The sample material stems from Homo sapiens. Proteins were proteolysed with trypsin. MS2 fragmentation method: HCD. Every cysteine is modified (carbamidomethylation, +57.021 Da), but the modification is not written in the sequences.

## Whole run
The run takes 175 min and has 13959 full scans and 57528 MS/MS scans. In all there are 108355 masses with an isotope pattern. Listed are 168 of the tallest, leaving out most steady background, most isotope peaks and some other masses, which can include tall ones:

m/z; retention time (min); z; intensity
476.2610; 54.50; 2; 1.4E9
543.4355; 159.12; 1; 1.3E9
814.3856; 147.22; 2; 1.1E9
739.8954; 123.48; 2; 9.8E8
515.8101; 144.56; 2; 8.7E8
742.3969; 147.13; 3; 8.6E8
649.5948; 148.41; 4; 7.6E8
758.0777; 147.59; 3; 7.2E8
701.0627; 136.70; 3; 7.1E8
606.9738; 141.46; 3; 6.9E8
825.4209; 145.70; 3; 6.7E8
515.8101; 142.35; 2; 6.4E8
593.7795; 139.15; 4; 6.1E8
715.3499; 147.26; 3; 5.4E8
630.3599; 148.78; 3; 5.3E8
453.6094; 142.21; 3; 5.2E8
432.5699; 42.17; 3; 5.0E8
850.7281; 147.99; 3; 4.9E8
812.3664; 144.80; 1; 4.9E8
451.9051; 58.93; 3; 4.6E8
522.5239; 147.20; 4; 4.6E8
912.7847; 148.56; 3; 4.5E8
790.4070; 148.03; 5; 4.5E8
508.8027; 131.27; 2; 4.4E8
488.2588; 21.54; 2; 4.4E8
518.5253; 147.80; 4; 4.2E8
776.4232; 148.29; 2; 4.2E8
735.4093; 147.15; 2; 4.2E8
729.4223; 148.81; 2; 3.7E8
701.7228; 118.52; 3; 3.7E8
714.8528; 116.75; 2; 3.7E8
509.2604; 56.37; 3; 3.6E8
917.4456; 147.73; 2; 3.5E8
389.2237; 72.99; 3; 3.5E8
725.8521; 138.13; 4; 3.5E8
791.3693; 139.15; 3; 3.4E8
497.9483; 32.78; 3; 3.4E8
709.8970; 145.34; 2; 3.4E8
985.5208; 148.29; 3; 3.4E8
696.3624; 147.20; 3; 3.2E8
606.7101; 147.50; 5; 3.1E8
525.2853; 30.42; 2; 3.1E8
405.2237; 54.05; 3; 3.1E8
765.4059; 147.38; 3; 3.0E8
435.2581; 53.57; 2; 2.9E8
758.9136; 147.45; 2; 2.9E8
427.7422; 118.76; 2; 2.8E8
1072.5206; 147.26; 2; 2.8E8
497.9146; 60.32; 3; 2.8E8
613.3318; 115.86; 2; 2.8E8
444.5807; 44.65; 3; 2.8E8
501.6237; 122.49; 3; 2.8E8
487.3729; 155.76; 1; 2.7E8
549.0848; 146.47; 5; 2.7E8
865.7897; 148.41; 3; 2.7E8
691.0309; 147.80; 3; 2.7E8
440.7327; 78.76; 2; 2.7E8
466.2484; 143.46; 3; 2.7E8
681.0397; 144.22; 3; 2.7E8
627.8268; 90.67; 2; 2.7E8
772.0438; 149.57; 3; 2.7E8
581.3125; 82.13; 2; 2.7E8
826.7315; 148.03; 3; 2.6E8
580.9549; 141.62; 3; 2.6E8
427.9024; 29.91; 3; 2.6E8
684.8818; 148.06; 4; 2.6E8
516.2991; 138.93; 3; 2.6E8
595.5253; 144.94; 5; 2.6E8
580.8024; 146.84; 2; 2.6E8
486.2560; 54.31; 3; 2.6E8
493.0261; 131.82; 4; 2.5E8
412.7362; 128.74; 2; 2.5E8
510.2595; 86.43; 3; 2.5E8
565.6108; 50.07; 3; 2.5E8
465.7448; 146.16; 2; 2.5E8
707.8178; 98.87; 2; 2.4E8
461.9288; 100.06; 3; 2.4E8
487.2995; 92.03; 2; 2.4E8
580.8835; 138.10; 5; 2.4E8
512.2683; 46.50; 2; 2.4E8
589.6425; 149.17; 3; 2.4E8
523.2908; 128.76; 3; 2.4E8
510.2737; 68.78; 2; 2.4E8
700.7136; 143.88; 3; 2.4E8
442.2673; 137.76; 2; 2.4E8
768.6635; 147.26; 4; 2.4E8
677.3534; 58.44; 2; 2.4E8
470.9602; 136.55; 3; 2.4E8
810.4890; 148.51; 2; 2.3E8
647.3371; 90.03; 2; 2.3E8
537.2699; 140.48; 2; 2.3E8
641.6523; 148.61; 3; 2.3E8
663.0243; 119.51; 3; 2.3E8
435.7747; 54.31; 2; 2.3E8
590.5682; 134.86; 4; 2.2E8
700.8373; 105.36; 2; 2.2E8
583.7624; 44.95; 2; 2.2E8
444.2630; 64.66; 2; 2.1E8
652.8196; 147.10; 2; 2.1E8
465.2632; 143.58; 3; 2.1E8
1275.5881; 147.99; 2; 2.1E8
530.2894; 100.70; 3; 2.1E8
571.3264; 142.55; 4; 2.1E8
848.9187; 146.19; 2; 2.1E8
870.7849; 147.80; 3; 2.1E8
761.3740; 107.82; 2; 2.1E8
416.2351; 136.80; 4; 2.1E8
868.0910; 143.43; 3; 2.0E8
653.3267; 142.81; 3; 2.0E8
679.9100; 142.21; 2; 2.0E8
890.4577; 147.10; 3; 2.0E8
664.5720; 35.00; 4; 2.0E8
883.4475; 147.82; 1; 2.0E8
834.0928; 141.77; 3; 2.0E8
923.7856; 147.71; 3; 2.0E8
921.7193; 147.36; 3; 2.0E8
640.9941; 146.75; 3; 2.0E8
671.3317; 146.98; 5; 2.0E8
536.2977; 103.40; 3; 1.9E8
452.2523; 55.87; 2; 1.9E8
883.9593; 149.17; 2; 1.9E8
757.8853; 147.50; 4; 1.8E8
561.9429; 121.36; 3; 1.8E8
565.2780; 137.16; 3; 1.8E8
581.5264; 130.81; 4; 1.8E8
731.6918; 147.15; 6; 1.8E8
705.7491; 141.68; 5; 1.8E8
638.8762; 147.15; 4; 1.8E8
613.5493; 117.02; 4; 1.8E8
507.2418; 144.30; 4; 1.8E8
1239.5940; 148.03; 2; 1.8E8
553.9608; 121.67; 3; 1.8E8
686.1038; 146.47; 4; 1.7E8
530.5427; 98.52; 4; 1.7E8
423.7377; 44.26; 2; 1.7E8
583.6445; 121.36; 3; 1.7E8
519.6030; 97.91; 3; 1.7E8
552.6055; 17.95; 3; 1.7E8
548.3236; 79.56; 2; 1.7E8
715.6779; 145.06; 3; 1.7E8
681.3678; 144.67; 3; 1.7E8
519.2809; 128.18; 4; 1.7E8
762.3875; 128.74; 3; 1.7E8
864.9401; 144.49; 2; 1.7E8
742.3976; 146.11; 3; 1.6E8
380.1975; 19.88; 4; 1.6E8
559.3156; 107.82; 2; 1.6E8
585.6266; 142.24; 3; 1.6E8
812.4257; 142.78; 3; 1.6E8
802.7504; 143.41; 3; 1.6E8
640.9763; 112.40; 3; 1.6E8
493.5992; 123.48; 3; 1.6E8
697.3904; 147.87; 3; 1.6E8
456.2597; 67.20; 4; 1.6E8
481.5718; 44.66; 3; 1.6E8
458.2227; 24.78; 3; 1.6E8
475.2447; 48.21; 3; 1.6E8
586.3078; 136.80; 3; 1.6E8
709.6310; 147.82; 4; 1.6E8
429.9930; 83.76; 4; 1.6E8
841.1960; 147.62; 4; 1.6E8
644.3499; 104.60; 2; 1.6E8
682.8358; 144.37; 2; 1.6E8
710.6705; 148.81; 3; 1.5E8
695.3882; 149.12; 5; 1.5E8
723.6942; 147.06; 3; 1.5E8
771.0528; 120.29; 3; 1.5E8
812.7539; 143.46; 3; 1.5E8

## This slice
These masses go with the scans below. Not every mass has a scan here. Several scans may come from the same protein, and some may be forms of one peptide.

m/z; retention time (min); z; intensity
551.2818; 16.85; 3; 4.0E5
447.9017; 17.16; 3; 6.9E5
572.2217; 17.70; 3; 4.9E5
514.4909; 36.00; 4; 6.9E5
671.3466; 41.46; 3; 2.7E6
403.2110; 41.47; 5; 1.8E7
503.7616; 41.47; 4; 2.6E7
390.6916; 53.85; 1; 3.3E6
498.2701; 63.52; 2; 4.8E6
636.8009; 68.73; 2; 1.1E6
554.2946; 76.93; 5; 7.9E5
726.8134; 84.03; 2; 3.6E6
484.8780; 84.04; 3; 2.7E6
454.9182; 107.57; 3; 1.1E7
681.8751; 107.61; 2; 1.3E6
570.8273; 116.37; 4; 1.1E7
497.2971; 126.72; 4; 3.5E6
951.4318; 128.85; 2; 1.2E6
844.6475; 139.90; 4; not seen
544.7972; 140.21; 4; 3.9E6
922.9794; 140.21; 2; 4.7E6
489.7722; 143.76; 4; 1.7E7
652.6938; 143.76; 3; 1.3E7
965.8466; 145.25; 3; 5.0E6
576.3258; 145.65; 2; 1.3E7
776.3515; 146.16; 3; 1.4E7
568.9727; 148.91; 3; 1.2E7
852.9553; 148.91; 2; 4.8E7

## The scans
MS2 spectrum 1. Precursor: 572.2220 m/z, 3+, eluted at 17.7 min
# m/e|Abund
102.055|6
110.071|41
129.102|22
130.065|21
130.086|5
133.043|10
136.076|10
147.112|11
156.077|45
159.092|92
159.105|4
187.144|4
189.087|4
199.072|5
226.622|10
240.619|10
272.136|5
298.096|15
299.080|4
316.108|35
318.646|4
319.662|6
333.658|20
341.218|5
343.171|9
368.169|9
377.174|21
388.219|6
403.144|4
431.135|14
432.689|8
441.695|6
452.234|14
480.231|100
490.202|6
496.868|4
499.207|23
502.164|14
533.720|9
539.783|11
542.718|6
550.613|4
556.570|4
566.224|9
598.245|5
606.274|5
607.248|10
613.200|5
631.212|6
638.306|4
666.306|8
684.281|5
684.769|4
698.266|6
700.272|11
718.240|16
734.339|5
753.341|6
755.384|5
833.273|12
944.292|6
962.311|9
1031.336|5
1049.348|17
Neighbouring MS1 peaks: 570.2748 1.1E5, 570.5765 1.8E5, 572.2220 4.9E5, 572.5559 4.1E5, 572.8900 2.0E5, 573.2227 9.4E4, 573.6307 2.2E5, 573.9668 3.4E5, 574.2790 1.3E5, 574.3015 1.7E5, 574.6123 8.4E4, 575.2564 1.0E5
Top hit: RDAHWSEDSEADCH, high
Marked peaks:
156.077 → y1 +H
316.108 → y2 +C
431.135 → y3 +D
502.164 → y4 +A
631.212 → y5 +E
718.240 → y6 +S
833.273 → y7 +D
962.311 → y8 +E
1049.348 → y9 +S
272.136 → b2 +RD
343.171 → b3 +A
480.231 → b4 +H
240.619 → b4^2
666.306 → b5 +W
333.658 → b5^2
753.341 → b6 +S
377.174 → b6^2
441.695 → b7^2 +E
499.207 → b8^2 +D
542.718 → b9^2 +S
607.248 → b10^2 +E
700.272 → b12^2 +AD
298.096 → y2-H2O
613.200 → y5-H2O
944.292 → y8-H2O
1031.336 → y9-H2O
368.169 → b6-H2O^2
432.689 → b7-H2O^2
490.202 → b8-H2O^2
533.720 → b9-H2O^2
598.245 → b10-H2O^2
452.234 → a4
566.224 → prec-H2O^3
403.144 → int. DSEA
102.055 → imm(E)
110.071 → imm(H)
133.043 → imm(C(cam))
159.092 → imm(W)

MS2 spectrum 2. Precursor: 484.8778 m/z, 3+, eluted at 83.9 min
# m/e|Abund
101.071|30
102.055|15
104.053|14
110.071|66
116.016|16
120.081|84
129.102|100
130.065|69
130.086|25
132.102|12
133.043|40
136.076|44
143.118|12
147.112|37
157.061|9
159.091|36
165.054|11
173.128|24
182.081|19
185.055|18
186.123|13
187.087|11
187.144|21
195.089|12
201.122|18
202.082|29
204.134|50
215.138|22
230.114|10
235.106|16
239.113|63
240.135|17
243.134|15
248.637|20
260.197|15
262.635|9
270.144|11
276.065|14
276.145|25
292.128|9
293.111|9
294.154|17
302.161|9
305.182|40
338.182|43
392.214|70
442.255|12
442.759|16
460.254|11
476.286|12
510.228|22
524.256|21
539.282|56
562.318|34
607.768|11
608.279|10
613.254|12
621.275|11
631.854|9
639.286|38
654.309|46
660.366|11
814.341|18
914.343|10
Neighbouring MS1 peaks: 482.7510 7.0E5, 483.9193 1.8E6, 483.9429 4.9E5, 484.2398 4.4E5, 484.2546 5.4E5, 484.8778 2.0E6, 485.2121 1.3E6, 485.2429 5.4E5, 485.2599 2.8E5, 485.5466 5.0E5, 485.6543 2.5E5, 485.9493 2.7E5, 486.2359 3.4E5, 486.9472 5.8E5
Top hit: HTVWDCDFSTGK, high
Marked peaks:
147.112 → y1 +K
204.134 → y2 +G
305.182 → y3 +T
392.214 → y4 +S
539.282 → y5 +F
270.144 → y5^2
654.309 → y6 +D
814.341 → y7 +C
239.113 → b2 +HT
338.182 → b3 +V
524.256 → b4 +W
262.635 → b4^2
639.286 → b5 +D
914.343 → b7 +CD
129.102 → y1-H2O
130.086 → y1-NH3
186.123 → y2-H2O
621.275 → b5-H2O
173.128 → int. TV-CO
201.122 → int. TV
235.106 → int. FS
276.065 → int. DC
110.071 → imm(H)
120.081 → imm(F)
133.043 → imm(C(cam))
159.091 → imm(W)

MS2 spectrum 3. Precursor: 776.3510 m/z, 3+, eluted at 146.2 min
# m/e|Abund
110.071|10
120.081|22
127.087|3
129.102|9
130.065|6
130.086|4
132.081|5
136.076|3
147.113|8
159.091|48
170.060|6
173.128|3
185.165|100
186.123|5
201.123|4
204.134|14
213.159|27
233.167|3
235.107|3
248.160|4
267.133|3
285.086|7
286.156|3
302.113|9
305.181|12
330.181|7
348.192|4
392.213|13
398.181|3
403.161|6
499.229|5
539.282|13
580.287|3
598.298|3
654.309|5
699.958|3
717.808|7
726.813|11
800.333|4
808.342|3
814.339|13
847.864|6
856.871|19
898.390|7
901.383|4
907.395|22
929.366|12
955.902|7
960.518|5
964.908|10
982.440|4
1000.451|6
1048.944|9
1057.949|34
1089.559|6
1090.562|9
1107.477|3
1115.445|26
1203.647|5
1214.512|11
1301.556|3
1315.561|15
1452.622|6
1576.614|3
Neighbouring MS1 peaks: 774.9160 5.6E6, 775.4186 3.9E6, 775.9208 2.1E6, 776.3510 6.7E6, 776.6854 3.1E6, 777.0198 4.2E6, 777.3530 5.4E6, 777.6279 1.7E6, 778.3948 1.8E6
Against scan 2, the neutral mass is about 874.42 Da heavier. Recurring here: scan 2's y1, y2, y3, y4, y5, y6 and y7.
Top hit: LVWDTPYHTVWDCDFSTGK, high
Marked peaks:
147.113 → y1 +K
204.134 → y2 +G
305.181 → y3 +T
392.213 → y4 +S
539.282 → y5 +F
654.309 → y6 +D
814.339 → y7 +C
929.366 → y8 +D
1115.445 → y9 +W
1214.512 → y10 +V
1315.561 → y11 +T
1452.622 → y12 +H
726.813 → y12^2
808.342 → y13^2 +Y
856.871 → y14^2 +P
907.395 → y15^2 +T
964.908 → y16^2 +D
1057.949 → y17^2 +W
1107.477 → y18^2 +V
213.159 → b2 +LV
129.102 → y1-H2O
130.086 → y1-NH3
186.123 → y2-H2O
717.808 → y12-H2O^2
847.864 → y14-H2O^2
898.390 → y15-H2O^2
955.902 → y16-H2O^2
1048.944 → y17-H2O^2
185.165 → a2
173.128 → int. TV-CO
201.123 → int. TV
235.107 → int. FS
286.156 → int. VW
302.113 → int. WD
398.181 → int. PYH
403.161 → int. WDT
499.229 → int. TPYH
598.298 → int. PYHTV
110.071 → imm(H)
120.081 → imm(F)
136.076 → imm(Y)
159.091 → imm(W)

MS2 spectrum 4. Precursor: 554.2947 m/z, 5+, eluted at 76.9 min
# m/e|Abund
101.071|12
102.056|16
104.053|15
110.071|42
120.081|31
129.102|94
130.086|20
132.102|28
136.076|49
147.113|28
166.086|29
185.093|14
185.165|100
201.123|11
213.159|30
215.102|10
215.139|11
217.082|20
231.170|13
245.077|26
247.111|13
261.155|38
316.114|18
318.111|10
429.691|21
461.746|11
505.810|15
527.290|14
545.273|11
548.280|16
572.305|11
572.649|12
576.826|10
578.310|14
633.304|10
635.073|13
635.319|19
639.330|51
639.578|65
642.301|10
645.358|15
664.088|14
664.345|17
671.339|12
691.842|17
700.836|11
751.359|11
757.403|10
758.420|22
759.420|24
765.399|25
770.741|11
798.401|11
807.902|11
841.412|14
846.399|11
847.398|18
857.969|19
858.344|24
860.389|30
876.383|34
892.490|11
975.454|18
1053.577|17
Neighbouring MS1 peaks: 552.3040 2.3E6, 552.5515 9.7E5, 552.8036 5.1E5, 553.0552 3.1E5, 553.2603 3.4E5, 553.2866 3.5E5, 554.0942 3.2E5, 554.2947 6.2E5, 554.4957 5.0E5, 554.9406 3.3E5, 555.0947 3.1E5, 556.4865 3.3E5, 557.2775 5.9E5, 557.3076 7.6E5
Top hit: IVDEAVKHCPTVQHVLVAHRTDNK via the M+1 peak, fairly high
Marked peaks:
147.113 → y1 +K
261.155 → y2 +N
841.412 → y7
1053.577 → y9 +LV
527.290 → y9^2
576.826 → y10^2 +V
645.358 → y11^2 +H
857.969 → y15^2
671.339 → y17^3 +HC
770.741 → y20^3 +AVK
213.159 → b2 +IV
892.490 → b8
807.902 → b14^2
129.102 → y1-H2O
130.086 → y1-NH3
461.746 → y8-H2O^2
185.165 → a2
316.114 → int. DEA
101.071 → imm(Q)
102.056 → imm(E)
110.071 → imm(H)

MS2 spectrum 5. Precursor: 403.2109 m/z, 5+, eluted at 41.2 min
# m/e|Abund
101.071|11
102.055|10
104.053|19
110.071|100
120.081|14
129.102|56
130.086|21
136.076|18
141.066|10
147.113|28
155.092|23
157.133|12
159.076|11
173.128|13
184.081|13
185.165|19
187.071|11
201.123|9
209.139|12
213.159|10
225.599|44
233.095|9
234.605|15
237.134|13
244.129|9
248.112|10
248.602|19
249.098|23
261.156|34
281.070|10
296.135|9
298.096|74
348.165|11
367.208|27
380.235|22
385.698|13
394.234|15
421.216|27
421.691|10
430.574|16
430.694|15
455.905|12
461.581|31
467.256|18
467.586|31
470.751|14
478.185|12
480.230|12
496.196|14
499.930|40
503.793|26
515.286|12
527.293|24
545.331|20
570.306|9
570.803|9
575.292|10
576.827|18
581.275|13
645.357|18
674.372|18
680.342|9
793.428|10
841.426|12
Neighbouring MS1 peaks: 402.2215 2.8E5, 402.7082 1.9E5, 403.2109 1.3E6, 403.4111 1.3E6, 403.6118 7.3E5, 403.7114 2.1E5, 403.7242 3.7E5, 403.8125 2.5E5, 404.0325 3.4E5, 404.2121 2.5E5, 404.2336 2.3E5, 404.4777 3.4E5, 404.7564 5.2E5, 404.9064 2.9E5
Top hit: HCPTVQHVLVAHRTDNK, high
Marked peaks:
147.113 → y1 +K
261.156 → y2 +N
385.698 → y6^2
841.426 → y7 +A
421.216 → y7^2
470.751 → y8^2 +V
527.293 → y9^2 +L
576.827 → y10^2 +V
645.357 → y11^2 +H
430.574 → y11^3
298.096 → b2 +HC
496.196 → b4 +PT
248.602 → b4^2
430.694 → b7^2 +VQH
480.230 → b8^2 +V
129.102 → y1-H2O
130.086 → y1-NH3
244.129 → y2-NH3
478.185 → b4-H2O
421.691 → b7-H2O^2
101.071 → imm(Q)
110.071 → imm(H)

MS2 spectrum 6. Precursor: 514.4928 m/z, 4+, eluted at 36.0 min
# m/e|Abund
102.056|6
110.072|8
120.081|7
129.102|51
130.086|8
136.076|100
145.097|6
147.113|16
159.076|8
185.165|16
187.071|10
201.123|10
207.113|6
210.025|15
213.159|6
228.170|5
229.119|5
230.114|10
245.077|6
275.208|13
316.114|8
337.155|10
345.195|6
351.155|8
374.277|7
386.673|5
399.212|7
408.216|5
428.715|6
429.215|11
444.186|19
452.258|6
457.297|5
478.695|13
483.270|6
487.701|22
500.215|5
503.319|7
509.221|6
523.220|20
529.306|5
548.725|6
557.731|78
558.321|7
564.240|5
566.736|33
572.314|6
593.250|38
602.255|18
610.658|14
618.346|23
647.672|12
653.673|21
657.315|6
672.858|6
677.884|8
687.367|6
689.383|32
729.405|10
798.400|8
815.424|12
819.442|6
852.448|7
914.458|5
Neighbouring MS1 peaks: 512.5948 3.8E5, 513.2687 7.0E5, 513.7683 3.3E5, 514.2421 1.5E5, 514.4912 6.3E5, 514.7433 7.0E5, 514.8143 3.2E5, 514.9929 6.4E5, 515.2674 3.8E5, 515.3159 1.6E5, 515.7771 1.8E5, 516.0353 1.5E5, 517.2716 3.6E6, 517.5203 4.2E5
Top hit: YREDHADSASAYADEVKK, high
Marked peaks:
147.113 → y1 +K
275.208 → y2 +K
374.277 → y3 +V
503.319 → y4 +E
618.346 → y5 +D
689.383 → y6 +A
345.195 → y6^2
852.448 → y7 +Y
564.240 → b4
351.155 → b5^2 +H
386.673 → b6^2 +A
444.186 → b7^2 +D
487.701 → b8^2 +S
523.220 → b9^2 +A
566.736 → b10^2 +S
602.255 → b11^2 +A
129.102 → y1-H2O
130.086 → y1-NH3
478.695 → b8-H2O^2
557.731 → b10-H2O^2
593.250 → b11-H2O^2
159.076 → int. SA
187.071 → int. AD
201.123 → int. EV-CO
228.170 → int. VK
229.119 → int. EV
230.114 → int. ASA
245.077 → int. ED
316.114 → int. ADE
102.056 → imm(E)
110.072 → imm(H)
136.076 → imm(Y)

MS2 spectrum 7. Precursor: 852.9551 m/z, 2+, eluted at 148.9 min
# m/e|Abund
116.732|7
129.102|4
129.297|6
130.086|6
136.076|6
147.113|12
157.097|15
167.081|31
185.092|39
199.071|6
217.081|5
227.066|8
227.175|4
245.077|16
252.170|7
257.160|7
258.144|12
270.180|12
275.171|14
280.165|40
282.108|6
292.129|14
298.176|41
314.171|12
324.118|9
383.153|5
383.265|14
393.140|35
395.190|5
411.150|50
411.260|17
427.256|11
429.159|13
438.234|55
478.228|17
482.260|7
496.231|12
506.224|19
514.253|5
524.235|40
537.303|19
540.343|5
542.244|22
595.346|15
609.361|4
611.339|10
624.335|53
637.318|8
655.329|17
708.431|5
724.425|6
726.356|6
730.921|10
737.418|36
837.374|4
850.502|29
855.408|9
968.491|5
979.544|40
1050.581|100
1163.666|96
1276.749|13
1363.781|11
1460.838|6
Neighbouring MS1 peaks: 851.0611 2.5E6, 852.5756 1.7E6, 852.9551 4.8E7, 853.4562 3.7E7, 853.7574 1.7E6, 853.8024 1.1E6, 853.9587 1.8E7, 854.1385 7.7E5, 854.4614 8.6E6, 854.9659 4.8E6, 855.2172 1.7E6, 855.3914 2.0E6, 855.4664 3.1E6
Top hit: EDPSIIAEILSVYQK, high
Marked peaks:
147.113 → y1 +K
275.171 → y2 +Q
438.234 → y3 +Y
537.303 → y4 +V
624.335 → y5 +S
737.418 → y6 +L
850.502 → y7 +I
979.544 → y8 +E
1050.581 → y9 +A
1163.666 → y10 +I
1276.749 → y11 +I
1363.781 → y12 +S
1460.838 → y13 +P
730.921 → y13^2
245.077 → b2 +ED
429.159 → b4 +PS
542.244 → b5 +I
655.329 → b6 +I
855.408 → b8 +AE
968.491 → b9 +I
129.102 → y1-H2O
130.086 → y1-NH3
257.160 → y2-H2O
258.144 → y2-NH3
227.066 → b2-H2O
324.118 → b3-H2O
411.150 → b4-H2O
524.235 → b5-H2O
637.318 → b6-H2O
217.081 → a2
514.253 → a5
157.097 → int. PS-CO
167.081 → int. PS-H2O
185.092 → int. PS
227.175 → int. II
280.165 → int. PSI-H2O
292.129 → int. YQ
298.176 → int. PSI
314.171 → int. IAE
411.260 → int. PSII
427.256 → int. IIAE
478.228 → int. SVYQ
611.339 → int. PSIIAE
136.076 → imm(Y)

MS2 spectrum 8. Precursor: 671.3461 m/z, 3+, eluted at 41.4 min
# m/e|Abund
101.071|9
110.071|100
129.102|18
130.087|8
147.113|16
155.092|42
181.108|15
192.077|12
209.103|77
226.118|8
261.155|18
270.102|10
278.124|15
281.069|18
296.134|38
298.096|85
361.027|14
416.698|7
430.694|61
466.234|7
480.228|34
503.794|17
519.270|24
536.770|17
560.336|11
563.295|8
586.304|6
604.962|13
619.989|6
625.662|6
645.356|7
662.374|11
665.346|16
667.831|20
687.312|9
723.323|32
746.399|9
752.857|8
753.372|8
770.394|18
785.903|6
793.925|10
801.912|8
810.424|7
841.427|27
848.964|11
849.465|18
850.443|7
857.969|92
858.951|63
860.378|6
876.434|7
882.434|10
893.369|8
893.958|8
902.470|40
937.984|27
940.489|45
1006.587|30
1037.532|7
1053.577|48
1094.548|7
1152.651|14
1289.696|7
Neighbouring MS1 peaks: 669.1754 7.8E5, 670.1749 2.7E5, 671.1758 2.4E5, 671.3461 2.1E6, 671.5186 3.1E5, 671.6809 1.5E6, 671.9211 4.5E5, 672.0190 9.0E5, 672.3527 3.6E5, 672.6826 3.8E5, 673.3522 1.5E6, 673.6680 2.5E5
The same neutral mass as scan 5, at another charge and at about the same time. Recurring here: that scan's b2, b7^2, b8^2, y1, y2, y7 and y11^2.
Top hit: HCPTVQHVLVAHRTDNK, high
Marked peaks:
147.113 → y1 +K
261.155 → y2 +N
770.394 → y6
841.427 → y7 +A
940.489 → y8 +V
1053.577 → y9 +L
1152.651 → y10 +V
1289.696 → y11 +H
645.356 → y11^2
857.969 → y15^2
937.984 → y16^2 +C
625.662 → y16^3
298.096 → b2 +HC
723.323 → b6
860.378 → b7 +H
430.694 → b7^2
480.228 → b8^2 +V
536.770 → b9^2 +L
586.304 → b10^2 +V
876.434 → b15^2
129.102 → y1-H2O
130.087 → y1-NH3
848.964 → y15-H2O^2
270.102 → a2
665.346 → prec-H2O^3
181.108 → int. AH-CO
209.103 → int. AH
563.295 → int. PTVQH
101.071 → imm(Q)
110.071 → imm(H)
849.465 → y15-H2O^2+i

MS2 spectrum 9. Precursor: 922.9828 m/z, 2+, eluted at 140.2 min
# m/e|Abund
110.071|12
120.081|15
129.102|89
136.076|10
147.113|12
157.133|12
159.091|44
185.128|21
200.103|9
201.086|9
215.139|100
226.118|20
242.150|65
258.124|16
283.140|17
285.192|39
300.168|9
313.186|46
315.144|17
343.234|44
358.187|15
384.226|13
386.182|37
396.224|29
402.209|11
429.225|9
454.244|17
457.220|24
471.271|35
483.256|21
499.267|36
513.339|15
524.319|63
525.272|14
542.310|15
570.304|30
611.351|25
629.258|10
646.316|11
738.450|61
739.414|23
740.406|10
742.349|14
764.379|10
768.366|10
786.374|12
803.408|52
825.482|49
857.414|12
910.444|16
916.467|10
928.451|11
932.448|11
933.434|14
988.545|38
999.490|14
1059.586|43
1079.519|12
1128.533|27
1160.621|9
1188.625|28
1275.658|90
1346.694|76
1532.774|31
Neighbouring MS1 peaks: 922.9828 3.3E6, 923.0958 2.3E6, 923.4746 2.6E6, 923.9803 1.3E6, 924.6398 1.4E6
Top hit: LAGAWASEAYSPQGLKPV, high
Marked peaks:
215.139 → y2 +PV
343.234 → y3 +K
513.339 → y5 +GL
738.450 → y7 +PQ
825.482 → y8 +S
988.545 → y9 +Y
1059.586 → y10 +A
1188.625 → y11 +E
1275.658 → y12 +S
1346.694 → y13 +A
1532.774 → y14 +W
185.128 → b2 +LA
242.150 → b3 +G
313.186 → b4 +A
499.267 → b5 +W
570.304 → b6 +A
786.374 → b8 +SE
857.414 → b9 +A
768.366 → b8-H2O
157.133 → a2
285.192 → a4
471.271 → a5
542.310 → a6
200.103 → int. AGA
201.086 → int. EA
226.118 → int. PQ
258.124 → int. AW
283.140 → int. PQG
315.144 → int. GAW
386.182 → int. AGAW
396.224 → int. PQGL
524.319 → int. PQGLK
136.076 → imm(Y)
159.091 → imm(W)

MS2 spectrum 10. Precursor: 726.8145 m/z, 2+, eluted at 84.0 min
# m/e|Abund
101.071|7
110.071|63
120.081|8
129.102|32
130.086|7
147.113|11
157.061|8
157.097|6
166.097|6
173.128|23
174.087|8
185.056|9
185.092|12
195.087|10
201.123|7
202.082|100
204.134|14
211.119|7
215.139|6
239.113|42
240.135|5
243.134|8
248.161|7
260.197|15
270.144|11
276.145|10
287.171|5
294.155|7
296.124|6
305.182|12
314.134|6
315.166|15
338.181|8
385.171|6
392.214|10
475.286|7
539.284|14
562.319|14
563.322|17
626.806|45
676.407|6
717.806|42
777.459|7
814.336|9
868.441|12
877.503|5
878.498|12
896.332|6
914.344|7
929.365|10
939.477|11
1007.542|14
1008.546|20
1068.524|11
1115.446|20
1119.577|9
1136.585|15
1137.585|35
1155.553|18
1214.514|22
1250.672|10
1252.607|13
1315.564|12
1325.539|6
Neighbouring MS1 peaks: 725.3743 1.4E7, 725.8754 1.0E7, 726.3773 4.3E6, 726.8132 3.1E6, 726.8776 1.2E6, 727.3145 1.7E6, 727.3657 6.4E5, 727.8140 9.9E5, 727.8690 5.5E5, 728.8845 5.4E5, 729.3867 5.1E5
The same neutral mass as scan 2, in a different charge state and at about the same time. Recurring here: scan 2's b3, b7, y1, y2, y3, y4, y5 and y7.
Top hit: HTVWDCDFSTGK, high
Marked peaks:
147.113 → y1 +K
204.134 → y2 +G
305.182 → y3 +T
392.214 → y4 +S
539.284 → y5 +F
814.336 → y7 +CD
929.365 → y8 +D
1115.446 → y9 +W
1214.514 → y10 +V
1315.564 → y11 +T
239.113 → b2 +HT
338.181 → b3 +V
914.344 → b7
129.102 → y1-H2O
130.086 → y1-NH3
287.171 → y3-H2O
896.332 → b7-H2O
211.119 → a2
717.806 → prec-H2O^2
110.071 → imm(H)
120.081 → imm(F)

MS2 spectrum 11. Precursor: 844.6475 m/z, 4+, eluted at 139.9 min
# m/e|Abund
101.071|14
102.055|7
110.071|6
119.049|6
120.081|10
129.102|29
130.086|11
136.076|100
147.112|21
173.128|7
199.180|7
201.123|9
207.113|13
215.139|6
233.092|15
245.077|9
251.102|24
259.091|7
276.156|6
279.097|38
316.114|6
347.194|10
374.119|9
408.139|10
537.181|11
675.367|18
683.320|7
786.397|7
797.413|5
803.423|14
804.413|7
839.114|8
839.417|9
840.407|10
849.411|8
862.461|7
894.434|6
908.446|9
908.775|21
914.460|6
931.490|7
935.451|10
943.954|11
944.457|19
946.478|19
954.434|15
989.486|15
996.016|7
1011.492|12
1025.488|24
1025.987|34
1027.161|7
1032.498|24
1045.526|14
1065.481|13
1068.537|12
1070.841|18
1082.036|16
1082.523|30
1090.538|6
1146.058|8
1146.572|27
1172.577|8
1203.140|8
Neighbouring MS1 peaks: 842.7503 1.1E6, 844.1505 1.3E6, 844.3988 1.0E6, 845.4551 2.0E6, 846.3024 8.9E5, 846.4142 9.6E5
Top hit: YDEEISSLYRQLDDKDDEINQQSQLAEK via the M+3 peak, fairly high or YDEEISSLYRQ[Deamidated]LDDKDDEINQQSQLAEK via the M+2 peak, very low
The extra dalton could be deamidation or an isotope peak.
Marked peaks (best match):
147.112 → y1 +K
276.156 → y2 +E
347.194 → y3 +A
675.367 → y6 +SQL
803.423 → y7 +Q
931.490 → y8 +Q
1045.526 → y9 +N
908.446 → y23^3
279.097 → b2 +YD
408.139 → b3 +E
537.181 → b4 +E
129.102 → y1-H2O
130.086 → y1-NH3
786.397 → y7-NH3
914.460 → y8-NH3
251.102 → a2
374.119 → int. DEE
101.071 → imm(Q)
102.055 → imm(E)
136.076 → imm(Y)
908.775 → y23^3+i

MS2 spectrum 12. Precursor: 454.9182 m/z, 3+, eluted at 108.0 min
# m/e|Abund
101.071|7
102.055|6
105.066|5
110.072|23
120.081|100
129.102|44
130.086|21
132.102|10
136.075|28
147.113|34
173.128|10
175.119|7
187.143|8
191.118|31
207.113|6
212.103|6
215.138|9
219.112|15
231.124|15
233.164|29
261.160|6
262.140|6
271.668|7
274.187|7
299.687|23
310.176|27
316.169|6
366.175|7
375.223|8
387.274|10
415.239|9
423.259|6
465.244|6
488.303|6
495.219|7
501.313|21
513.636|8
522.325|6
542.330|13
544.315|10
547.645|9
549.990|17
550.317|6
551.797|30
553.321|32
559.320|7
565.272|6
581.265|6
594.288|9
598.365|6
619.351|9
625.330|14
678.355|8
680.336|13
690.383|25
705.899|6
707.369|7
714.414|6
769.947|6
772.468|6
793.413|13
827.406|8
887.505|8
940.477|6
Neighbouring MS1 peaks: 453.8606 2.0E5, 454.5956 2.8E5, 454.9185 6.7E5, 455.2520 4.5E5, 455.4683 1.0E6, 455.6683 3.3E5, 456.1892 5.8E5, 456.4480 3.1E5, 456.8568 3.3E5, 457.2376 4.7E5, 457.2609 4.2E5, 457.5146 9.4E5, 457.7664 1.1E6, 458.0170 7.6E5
Top hit: LFSQDHLVIYK, high
Marked peaks:
147.113 → y1 +K
310.176 → y2 +Y
423.259 → y3 +I
522.325 → y4 +V
772.468 → y6 +HL
887.505 → y7 +D
551.797 → y9^2 +SQ
625.330 → y10^2 +F
261.160 → b2 +LF
940.477 → b8
129.102 → y1-H2O
130.086 → y1-NH3
233.164 → a2
366.175 → int. DHL
465.244 → int. DHLV
101.071 → imm(Q)
110.072 → imm(H)
120.081 → imm(F)
136.075 → imm(Y)

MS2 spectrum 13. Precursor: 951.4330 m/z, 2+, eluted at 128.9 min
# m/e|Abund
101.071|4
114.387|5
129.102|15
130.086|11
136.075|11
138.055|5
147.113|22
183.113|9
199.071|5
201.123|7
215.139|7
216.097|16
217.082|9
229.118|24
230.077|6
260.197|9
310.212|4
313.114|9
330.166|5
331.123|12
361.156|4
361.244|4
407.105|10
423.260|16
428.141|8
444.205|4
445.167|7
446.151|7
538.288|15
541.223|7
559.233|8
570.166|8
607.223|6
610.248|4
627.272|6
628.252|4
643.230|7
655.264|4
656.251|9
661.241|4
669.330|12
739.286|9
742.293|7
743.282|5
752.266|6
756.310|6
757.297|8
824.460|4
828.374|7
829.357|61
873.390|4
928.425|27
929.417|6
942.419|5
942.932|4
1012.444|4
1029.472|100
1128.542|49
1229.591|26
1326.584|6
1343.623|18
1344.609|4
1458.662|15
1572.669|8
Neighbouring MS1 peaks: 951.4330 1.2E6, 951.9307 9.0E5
Top hit: IDTNDNTVTVCMDYIK, high
Marked peaks:
147.113 → y1 +K
260.197 → y2 +I
423.260 → y3 +Y
538.288 → y4 +D
669.330 → y5 +M
829.357 → y6 +C
928.425 → y7 +V
1029.472 → y8 +T
1128.542 → y9 +V
1229.591 → y10 +T
1343.623 → y11 +N
1458.662 → y12 +D
229.118 → b2 +ID
330.166 → b3 +T
444.205 → b4 +N
559.233 → b5 +D
873.390 → b8 +NTV
129.102 → y1-H2O
130.086 → y1-NH3
1012.444 → y8-NH3
1326.584 → y11-NH3
828.374 → y14-H2O^2
541.223 → b5-H2O
655.264 → b6-H2O
656.251 → b6-NH3
756.310 → b7-H2O
757.297 → b7-NH3
201.123 → a2
942.419 → prec-H2O^2
942.932 → prec-NH3^2
199.071 → int. DT-H2O
216.097 → int. TN
217.082 → int. DT
230.077 → int. ND
313.114 → int. DTN-H2O
331.123 → int. DTN
361.156 → int. TVC
407.105 → int. CMD
445.167 → int. TNDN
446.151 → int. DTND
570.166 → int. CMDY
136.075 → imm(Y)

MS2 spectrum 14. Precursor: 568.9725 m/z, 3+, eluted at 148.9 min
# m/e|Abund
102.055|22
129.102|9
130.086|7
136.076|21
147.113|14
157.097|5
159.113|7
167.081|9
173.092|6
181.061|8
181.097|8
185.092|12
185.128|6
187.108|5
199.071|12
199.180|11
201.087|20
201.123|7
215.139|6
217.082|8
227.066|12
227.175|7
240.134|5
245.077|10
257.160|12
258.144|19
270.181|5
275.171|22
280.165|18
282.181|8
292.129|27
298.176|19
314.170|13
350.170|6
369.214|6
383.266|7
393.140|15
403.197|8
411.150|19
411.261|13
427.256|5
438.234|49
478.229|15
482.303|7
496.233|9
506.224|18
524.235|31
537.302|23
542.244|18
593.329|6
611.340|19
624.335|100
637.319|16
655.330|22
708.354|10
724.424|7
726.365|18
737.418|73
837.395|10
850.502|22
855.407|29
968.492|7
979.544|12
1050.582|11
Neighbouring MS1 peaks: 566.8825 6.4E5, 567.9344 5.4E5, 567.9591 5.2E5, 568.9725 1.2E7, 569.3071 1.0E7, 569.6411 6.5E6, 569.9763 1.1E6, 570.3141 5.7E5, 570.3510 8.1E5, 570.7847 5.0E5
The same neutral mass as scan 7, in a different charge state and at about the same time. The peaks in common include scan 7's y2, y3, y4, y5, y6, y7, y8 and y9.
Top hit: EDPSIIAEILSVYQK, high
Marked peaks:
147.113 → y1 +K
275.171 → y2 +Q
438.234 → y3 +Y
537.302 → y4 +V
624.335 → y5 +S
737.418 → y6 +L
369.214 → y6^2
850.502 → y7 +I
979.544 → y8 +E
1050.582 → y9 +A
245.077 → b2 +ED
542.244 → b5 +PSI
655.330 → b6 +I
726.365 → b7 +A
855.407 → b8 +E
968.492 → b9 +I
129.102 → y1-H2O
130.086 → y1-NH3
257.160 → y2-H2O
258.144 → y2-NH3
227.066 → b2-H2O
411.150 → b4-H2O
524.235 → b5-H2O
637.319 → b6-H2O
708.354 → b7-H2O
837.395 → b8-H2O
102.055 → a1
217.082 → a2
157.097 → int. PS-CO
159.113 → int. SV-CO
167.081 → int. PS-H2O
173.092 → int. AE-CO
185.092 → int. PS
185.128 → int. IA
187.108 → int. SV
199.180 → int. II-CO
201.087 → int. AE
201.123 → int. SI
227.175 → int. II
280.165 → int. PSI-H2O
292.129 → int. YQ
298.176 → int. PSI
314.170 → int. IAE
350.170 → int. SVY
411.261 → int. PSII
427.256 → int. IIAE
478.229 → int. SVYQ
611.340 → int. PSIIAE
136.076 → imm(Y)

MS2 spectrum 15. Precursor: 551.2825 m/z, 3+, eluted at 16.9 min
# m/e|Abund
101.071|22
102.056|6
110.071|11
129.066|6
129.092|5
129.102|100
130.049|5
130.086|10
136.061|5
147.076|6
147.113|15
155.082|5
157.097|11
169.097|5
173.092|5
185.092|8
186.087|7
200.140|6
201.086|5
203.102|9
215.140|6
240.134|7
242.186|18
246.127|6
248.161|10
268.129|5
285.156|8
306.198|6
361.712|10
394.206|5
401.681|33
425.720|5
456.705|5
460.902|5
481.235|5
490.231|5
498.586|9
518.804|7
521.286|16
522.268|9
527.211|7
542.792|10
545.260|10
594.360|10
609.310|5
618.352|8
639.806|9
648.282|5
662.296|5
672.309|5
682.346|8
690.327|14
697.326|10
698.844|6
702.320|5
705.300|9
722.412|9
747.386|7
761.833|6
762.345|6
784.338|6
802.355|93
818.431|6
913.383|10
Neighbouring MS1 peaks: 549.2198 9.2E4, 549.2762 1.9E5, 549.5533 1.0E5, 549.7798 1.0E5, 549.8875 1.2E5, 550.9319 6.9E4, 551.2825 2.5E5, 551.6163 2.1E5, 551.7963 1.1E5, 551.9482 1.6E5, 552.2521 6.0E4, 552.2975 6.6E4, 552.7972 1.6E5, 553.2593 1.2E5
Top hit: LKSPPAQQPGNEEEK, high
Marked peaks:
147.113 → y1 +K
203.102 → y3^2 +EE
648.282 → y5 +NE
705.300 → y6 +G
802.355 → y7 +P
401.681 → y7^2
242.186 → b2 +LK
594.360 → b6
722.412 → b7 +Q
361.712 → b7^2
129.102 → y1-H2O
130.086 → y1-NH3
784.338 → y7-H2O
913.383 → y8-NH3
456.705 → y8-H2O^2
394.206 → int. PPAQ
522.268 → int. PPAQQ
527.211 → int. PGNEE
101.071 → imm(Q)
102.056 → imm(E)

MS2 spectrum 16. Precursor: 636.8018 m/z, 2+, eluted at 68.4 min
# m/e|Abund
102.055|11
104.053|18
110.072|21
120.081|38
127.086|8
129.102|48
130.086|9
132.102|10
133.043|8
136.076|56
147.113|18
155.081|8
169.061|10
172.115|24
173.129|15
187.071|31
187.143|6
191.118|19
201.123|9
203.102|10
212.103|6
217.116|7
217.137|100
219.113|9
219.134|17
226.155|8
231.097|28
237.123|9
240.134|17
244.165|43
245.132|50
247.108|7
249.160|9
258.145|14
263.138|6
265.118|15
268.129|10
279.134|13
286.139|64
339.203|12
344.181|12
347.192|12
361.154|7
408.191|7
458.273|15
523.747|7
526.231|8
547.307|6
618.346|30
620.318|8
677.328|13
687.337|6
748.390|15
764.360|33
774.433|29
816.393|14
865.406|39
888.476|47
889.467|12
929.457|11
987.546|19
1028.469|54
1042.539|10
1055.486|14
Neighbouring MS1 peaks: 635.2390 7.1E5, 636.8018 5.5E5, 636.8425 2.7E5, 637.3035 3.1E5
Top hit: MLYTSGSTGMPK, high
Marked peaks:
147.113 → y1 +K
244.165 → y2 +P
677.328 → y7
764.360 → y8 +S
865.406 → y9 +T
1028.469 → y10 +Y
245.132 → b2 +ML
408.191 → b3 +Y
129.102 → y1-H2O
130.086 → y1-NH3
226.155 → y2-H2O
217.137 → a2
104.053 → imm(M)
136.076 → imm(Y)

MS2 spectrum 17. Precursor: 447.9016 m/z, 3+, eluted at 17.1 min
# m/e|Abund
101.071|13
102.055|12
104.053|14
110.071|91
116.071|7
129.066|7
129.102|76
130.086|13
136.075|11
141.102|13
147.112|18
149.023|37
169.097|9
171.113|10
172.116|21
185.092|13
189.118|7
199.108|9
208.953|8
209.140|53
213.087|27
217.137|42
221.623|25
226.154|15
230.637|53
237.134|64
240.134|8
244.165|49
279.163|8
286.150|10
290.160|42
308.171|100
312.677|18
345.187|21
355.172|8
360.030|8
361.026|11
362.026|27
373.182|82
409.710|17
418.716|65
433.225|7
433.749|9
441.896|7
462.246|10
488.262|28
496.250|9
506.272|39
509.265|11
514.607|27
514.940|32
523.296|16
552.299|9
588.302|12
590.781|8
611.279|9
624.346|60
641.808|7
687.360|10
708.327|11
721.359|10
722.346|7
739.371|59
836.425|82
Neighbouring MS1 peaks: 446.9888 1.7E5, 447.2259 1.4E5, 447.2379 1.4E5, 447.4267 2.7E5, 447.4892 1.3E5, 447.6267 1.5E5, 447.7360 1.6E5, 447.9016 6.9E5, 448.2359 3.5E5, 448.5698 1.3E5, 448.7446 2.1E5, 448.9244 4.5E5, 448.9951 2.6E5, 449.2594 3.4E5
Top hit: HVAPTPDTYRGK, high
Marked peaks:
147.112 → y1 +K
523.296 → y4 +YRG
624.346 → y5 +T
312.677 → y5^2
739.371 → y6 +D
836.425 → y7 +P
418.716 → y7^2
237.134 → b2 +HV
308.171 → b3 +A
506.272 → b5 +PT
129.102 → y1-H2O
130.086 → y1-NH3
721.359 → y6-H2O
722.346 → y6-NH3
409.710 → y7-H2O^2
290.160 → b3-H2O
488.262 → b5-H2O
209.140 → a2
441.896 → prec-H2O^3
141.102 → int. AP-CO
169.097 → int. AP
171.113 → int. VA
185.092 → int. PD-CO
199.108 → int. PT
213.087 → int. PD
110.071 → imm(H)
136.075 → imm(Y)

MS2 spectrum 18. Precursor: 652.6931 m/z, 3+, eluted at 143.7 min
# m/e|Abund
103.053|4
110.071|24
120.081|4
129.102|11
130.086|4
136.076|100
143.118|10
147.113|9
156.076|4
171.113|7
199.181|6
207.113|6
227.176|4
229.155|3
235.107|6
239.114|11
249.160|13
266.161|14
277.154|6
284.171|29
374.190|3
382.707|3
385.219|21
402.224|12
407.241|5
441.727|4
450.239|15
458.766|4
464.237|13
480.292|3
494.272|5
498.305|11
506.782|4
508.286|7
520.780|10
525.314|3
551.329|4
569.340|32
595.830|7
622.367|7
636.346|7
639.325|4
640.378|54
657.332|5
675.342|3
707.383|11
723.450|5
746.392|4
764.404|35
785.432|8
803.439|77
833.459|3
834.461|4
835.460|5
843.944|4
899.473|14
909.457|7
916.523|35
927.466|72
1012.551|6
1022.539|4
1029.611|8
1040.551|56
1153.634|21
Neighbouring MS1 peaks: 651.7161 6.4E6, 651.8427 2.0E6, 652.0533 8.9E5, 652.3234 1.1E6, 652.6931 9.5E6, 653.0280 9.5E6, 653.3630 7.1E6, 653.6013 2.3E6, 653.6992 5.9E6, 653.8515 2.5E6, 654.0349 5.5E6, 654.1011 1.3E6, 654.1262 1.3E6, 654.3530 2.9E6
Top hit: GIVHTQAGYLLYAALTHK, high
Marked peaks:
147.113 → y1 +K
284.171 → y2 +H
385.219 → y3 +T
498.305 → y4 +L
569.340 → y5 +A
640.378 → y6 +A
803.439 → y7 +Y
402.224 → y7^2
916.523 → y8 +L
458.766 → y8^2
1029.611 → y9 +L
843.944 → y15^2
171.113 → b2 +GI
407.241 → b4 +VH
508.286 → b5 +T
636.346 → b6 +Q
707.383 → b7 +A
764.404 → b8 +G
382.707 → b8^2
927.466 → b9 +Y
464.237 → b9^2
1040.551 → b10 +L
520.780 → b10^2
1153.634 → b11 +L
129.102 → y1-H2O
130.086 → y1-NH3
266.161 → y2-H2O
480.292 → y4-H2O
551.329 → y5-H2O
622.367 → y6-H2O
785.432 → y7-H2O
746.392 → b8-H2O
374.190 → b8-NH3^2
909.457 → b9-H2O
1022.539 → b10-H2O
143.118 → a2
899.473 → a9
1012.551 → a10
199.181 → int. LL-CO
207.113 → int. YA-CO
227.176 → int. LL
235.107 → int. YA
239.114 → int. HT
249.160 → int. YL-CO
277.154 → int. YL
110.071 → imm(H)
136.076 → imm(Y)

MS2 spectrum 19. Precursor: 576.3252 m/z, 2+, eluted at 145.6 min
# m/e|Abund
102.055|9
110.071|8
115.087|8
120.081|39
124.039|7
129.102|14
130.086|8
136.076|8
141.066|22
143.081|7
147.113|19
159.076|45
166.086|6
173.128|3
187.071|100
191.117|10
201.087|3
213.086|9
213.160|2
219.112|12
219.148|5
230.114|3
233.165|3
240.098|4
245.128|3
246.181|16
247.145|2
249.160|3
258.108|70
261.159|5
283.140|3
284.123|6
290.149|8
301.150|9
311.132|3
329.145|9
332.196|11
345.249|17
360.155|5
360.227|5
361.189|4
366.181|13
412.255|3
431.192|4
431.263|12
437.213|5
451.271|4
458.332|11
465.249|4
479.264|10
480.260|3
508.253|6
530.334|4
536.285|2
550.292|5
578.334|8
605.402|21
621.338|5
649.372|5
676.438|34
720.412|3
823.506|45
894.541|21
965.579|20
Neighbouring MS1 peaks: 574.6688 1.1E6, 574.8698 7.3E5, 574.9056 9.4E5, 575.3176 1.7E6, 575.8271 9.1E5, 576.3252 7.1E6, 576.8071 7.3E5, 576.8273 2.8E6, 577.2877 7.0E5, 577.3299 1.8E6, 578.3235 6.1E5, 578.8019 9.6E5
Top hit: GEAAFAFIVVK, high
Marked peaks:
147.113 → y1 +K
246.181 → y2 +V
345.249 → y3 +V
458.332 → y4 +I
605.402 → y5 +F
676.438 → y6 +A
823.506 → y7 +F
412.255 → y7^2
894.541 → y8 +A
965.579 → y9 +A
187.071 → b2 +GE
258.108 → b3 +A
329.145 → b4 +A
129.102 → y1-H2O
130.086 → y1-NH3
240.098 → b3-H2O
311.132 → b4-H2O
159.076 → a2
230.114 → a3
301.150 → a4
115.087 → int. AA-CO
143.081 → int. AA
191.117 → int. AF-CO
201.087 → int. EA
213.160 → int. IV
219.112 → int. AF
233.165 → int. FI-CO
261.159 → int. FI
290.149 → int. AAF
332.196 → int. AFI
360.227 → int. FIV
361.189 → int. AAFA
366.181 → int. FAF
431.263 → int. AFIV
479.264 → int. FAFI
102.055 → imm(E)
120.081 → imm(F)

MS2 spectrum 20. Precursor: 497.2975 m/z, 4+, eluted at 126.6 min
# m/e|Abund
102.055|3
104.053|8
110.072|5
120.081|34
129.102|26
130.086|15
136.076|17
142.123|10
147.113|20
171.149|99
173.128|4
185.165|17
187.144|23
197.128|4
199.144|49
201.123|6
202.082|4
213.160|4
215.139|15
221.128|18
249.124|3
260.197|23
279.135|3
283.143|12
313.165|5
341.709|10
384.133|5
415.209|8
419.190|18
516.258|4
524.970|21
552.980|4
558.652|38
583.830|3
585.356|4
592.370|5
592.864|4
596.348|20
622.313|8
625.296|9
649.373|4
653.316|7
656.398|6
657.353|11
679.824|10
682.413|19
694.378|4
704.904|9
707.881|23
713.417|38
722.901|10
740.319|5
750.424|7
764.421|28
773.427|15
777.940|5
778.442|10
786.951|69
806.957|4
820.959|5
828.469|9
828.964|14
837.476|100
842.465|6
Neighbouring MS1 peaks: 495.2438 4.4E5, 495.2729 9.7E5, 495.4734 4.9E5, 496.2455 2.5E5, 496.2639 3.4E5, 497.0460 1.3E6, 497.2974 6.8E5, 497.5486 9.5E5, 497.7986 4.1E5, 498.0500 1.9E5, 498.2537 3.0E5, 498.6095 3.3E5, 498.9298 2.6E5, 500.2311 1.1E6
Top hit: VVITFNQGLRGGRVVELK via the M+1 peak, fairly high
Marked peaks:
147.113 → y1 +K
260.197 → y2 +L
592.370 → y11^2
656.398 → y12^2 +Q
713.417 → y13^2 +N
786.951 → y14^2 +F
524.970 → y14^3
837.476 → y15^2 +T
558.652 → y15^3
596.348 → y16^3 +I
199.144 → b2 +VV
129.102 → y1-H2O
130.086 → y1-NH3
704.904 → y13-NH3^2
777.940 → y14-H2O^2
778.442 → y14-NH3^2
828.469 → y15-H2O^2
828.964 → y15-NH3^2
171.149 → a2
185.165 → int. VI-CO
187.144 → int. IT-CO
197.128 → int. IT-H2O
213.160 → int. VI
215.139 → int. IT
221.128 → int. TF-CO
249.124 → int. TF
102.055 → imm(E)
120.081 → imm(F)

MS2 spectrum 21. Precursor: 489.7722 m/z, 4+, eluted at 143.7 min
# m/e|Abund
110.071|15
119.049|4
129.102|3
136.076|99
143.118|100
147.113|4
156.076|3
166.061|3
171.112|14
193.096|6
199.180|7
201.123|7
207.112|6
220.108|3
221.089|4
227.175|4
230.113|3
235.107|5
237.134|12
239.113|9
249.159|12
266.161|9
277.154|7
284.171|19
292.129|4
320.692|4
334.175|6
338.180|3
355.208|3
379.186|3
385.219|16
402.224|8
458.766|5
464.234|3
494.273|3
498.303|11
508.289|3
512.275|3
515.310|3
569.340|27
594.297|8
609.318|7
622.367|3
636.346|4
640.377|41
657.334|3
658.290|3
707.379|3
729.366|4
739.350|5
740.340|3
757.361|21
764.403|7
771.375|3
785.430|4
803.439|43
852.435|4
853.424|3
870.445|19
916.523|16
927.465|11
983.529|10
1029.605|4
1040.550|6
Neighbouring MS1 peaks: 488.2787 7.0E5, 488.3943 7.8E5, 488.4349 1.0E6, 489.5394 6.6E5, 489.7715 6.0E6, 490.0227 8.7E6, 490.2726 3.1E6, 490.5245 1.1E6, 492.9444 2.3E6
The same neutral mass as scan 18, at another charge and at about the same time. The peaks in common include that scan's y4, y5, y6, y7, y7^2, y8, y8^2 and y9.
Top hit: GIVHTQAGYLLYAALTHK, high
Marked peaks:
147.113 → y1 +K
284.171 → y2 +H
385.219 → y3 +T
498.303 → y4 +L
569.340 → y5 +A
640.377 → y6 +A
320.692 → y6^2
803.439 → y7 +Y
402.224 → y7^2
916.523 → y8 +L
458.766 → y8^2
1029.605 → y9 +L
515.310 → y9^2
171.112 → b2 +GI
508.289 → b5 +VHT
636.346 → b6 +Q
707.379 → b7 +A
764.403 → b8 +G
927.465 → b9 +Y
464.234 → b9^2
1040.550 → b10 +L
129.102 → y1-H2O
266.161 → y2-H2O
622.367 → y6-H2O
785.430 → y7-H2O
143.118 → a2
193.096 → int. GY-CO
199.180 → int. LL-CO
207.112 → int. YA-CO
221.089 → int. GY
227.175 → int. LL
230.113 → int. TQ
235.107 → int. YA
237.134 → int. VH
239.113 → int. HT
249.159 → int. YL-CO
277.154 → int. YL
292.129 → int. AGY
334.175 → int. GYL
338.180 → int. VHT
110.071 → imm(H)
136.076 → imm(Y)

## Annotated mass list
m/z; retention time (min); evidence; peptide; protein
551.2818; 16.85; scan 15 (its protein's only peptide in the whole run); LKSPPAQQPGNEEEK; PDZD4 (rests on one peptide)
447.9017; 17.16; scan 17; HVAPTPDTYRGK; ETNPPL
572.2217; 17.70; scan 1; RDAHWSEDSEADCH; NUDT9
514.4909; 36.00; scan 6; YREDHADSASAYADEVKK; ETNPPL
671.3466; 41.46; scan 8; HCPTVQHVLVAHRTDNK; ACSS1
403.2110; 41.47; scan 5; HCPTVQHVLVAHRTDNK; ACSS1
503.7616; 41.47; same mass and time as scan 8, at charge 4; HCPTVQHVLVAHRTDNK; ACSS1
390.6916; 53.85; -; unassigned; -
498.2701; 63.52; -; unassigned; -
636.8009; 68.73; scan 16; MLYTSGSTGMPK; ACSS1
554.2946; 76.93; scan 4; IVDEAVKHCPTVQHVLVAHRTDNK via the M+1 peak; ACSS1
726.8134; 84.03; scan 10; HTVWDCDFSTGK; ACSS1
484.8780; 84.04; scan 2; HTVWDCDFSTGK; ACSS1
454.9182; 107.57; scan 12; LFSQDHLVIYK; NUDT9
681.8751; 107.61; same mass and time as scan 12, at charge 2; LFSQDHLVIYK; NUDT9
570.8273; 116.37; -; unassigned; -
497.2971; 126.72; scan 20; VVITFNQGLRGGRVVELK via the M+1 peak; ACSS1
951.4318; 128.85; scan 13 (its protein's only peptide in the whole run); IDTNDNTVTVCMDYIK; MBNL1 (rests on one peptide)
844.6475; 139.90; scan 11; YDEEISSLYRQLDDKDDEINQQSQLAEK via the M+3 peak; KIF5C
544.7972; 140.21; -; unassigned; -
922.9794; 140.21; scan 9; LAGAWASEAYSPQGLKPV; COX7A2L
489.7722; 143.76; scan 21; GIVHTQAGYLLYAALTHK; ACSS1
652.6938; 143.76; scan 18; GIVHTQAGYLLYAALTHK; ACSS1
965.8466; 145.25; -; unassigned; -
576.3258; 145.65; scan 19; GEAAFAFIVVK; ACSS1
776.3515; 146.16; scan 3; LVWDTPYHTVWDCDFSTGK; ACSS1
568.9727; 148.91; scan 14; EDPSIIAEILSVYQK; ACSS1
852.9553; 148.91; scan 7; EDPSIIAEILSVYQK; ACSS1

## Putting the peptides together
- Scans 1 and 12: 2 peptides of ADP-ribose pyrophosphatase, mitochondrial (NUDT9, Q9BW91). These scans cover residues 256-266 and 335-348 of its 350 residues.
- Scans 2, 3, 4, 5, 7, 8, 10, 14, 16, 18, 19, 20 and 21: 9 peptides of Acetyl-coenzyme A synthetase 2-like, mitochondrial (ACSS1, Q9NUB1). These scans cover residues 81-99, 215-232, 234-257, 291-320, 589-599 and 666-680 of its 689 residues.
- Scans 6 and 17: 2 peptides of Ethanolamine-phosphate phospho-lyase (ETNPPL, Q8TBG4). These scans cover residues 166-195 of its 499 residues.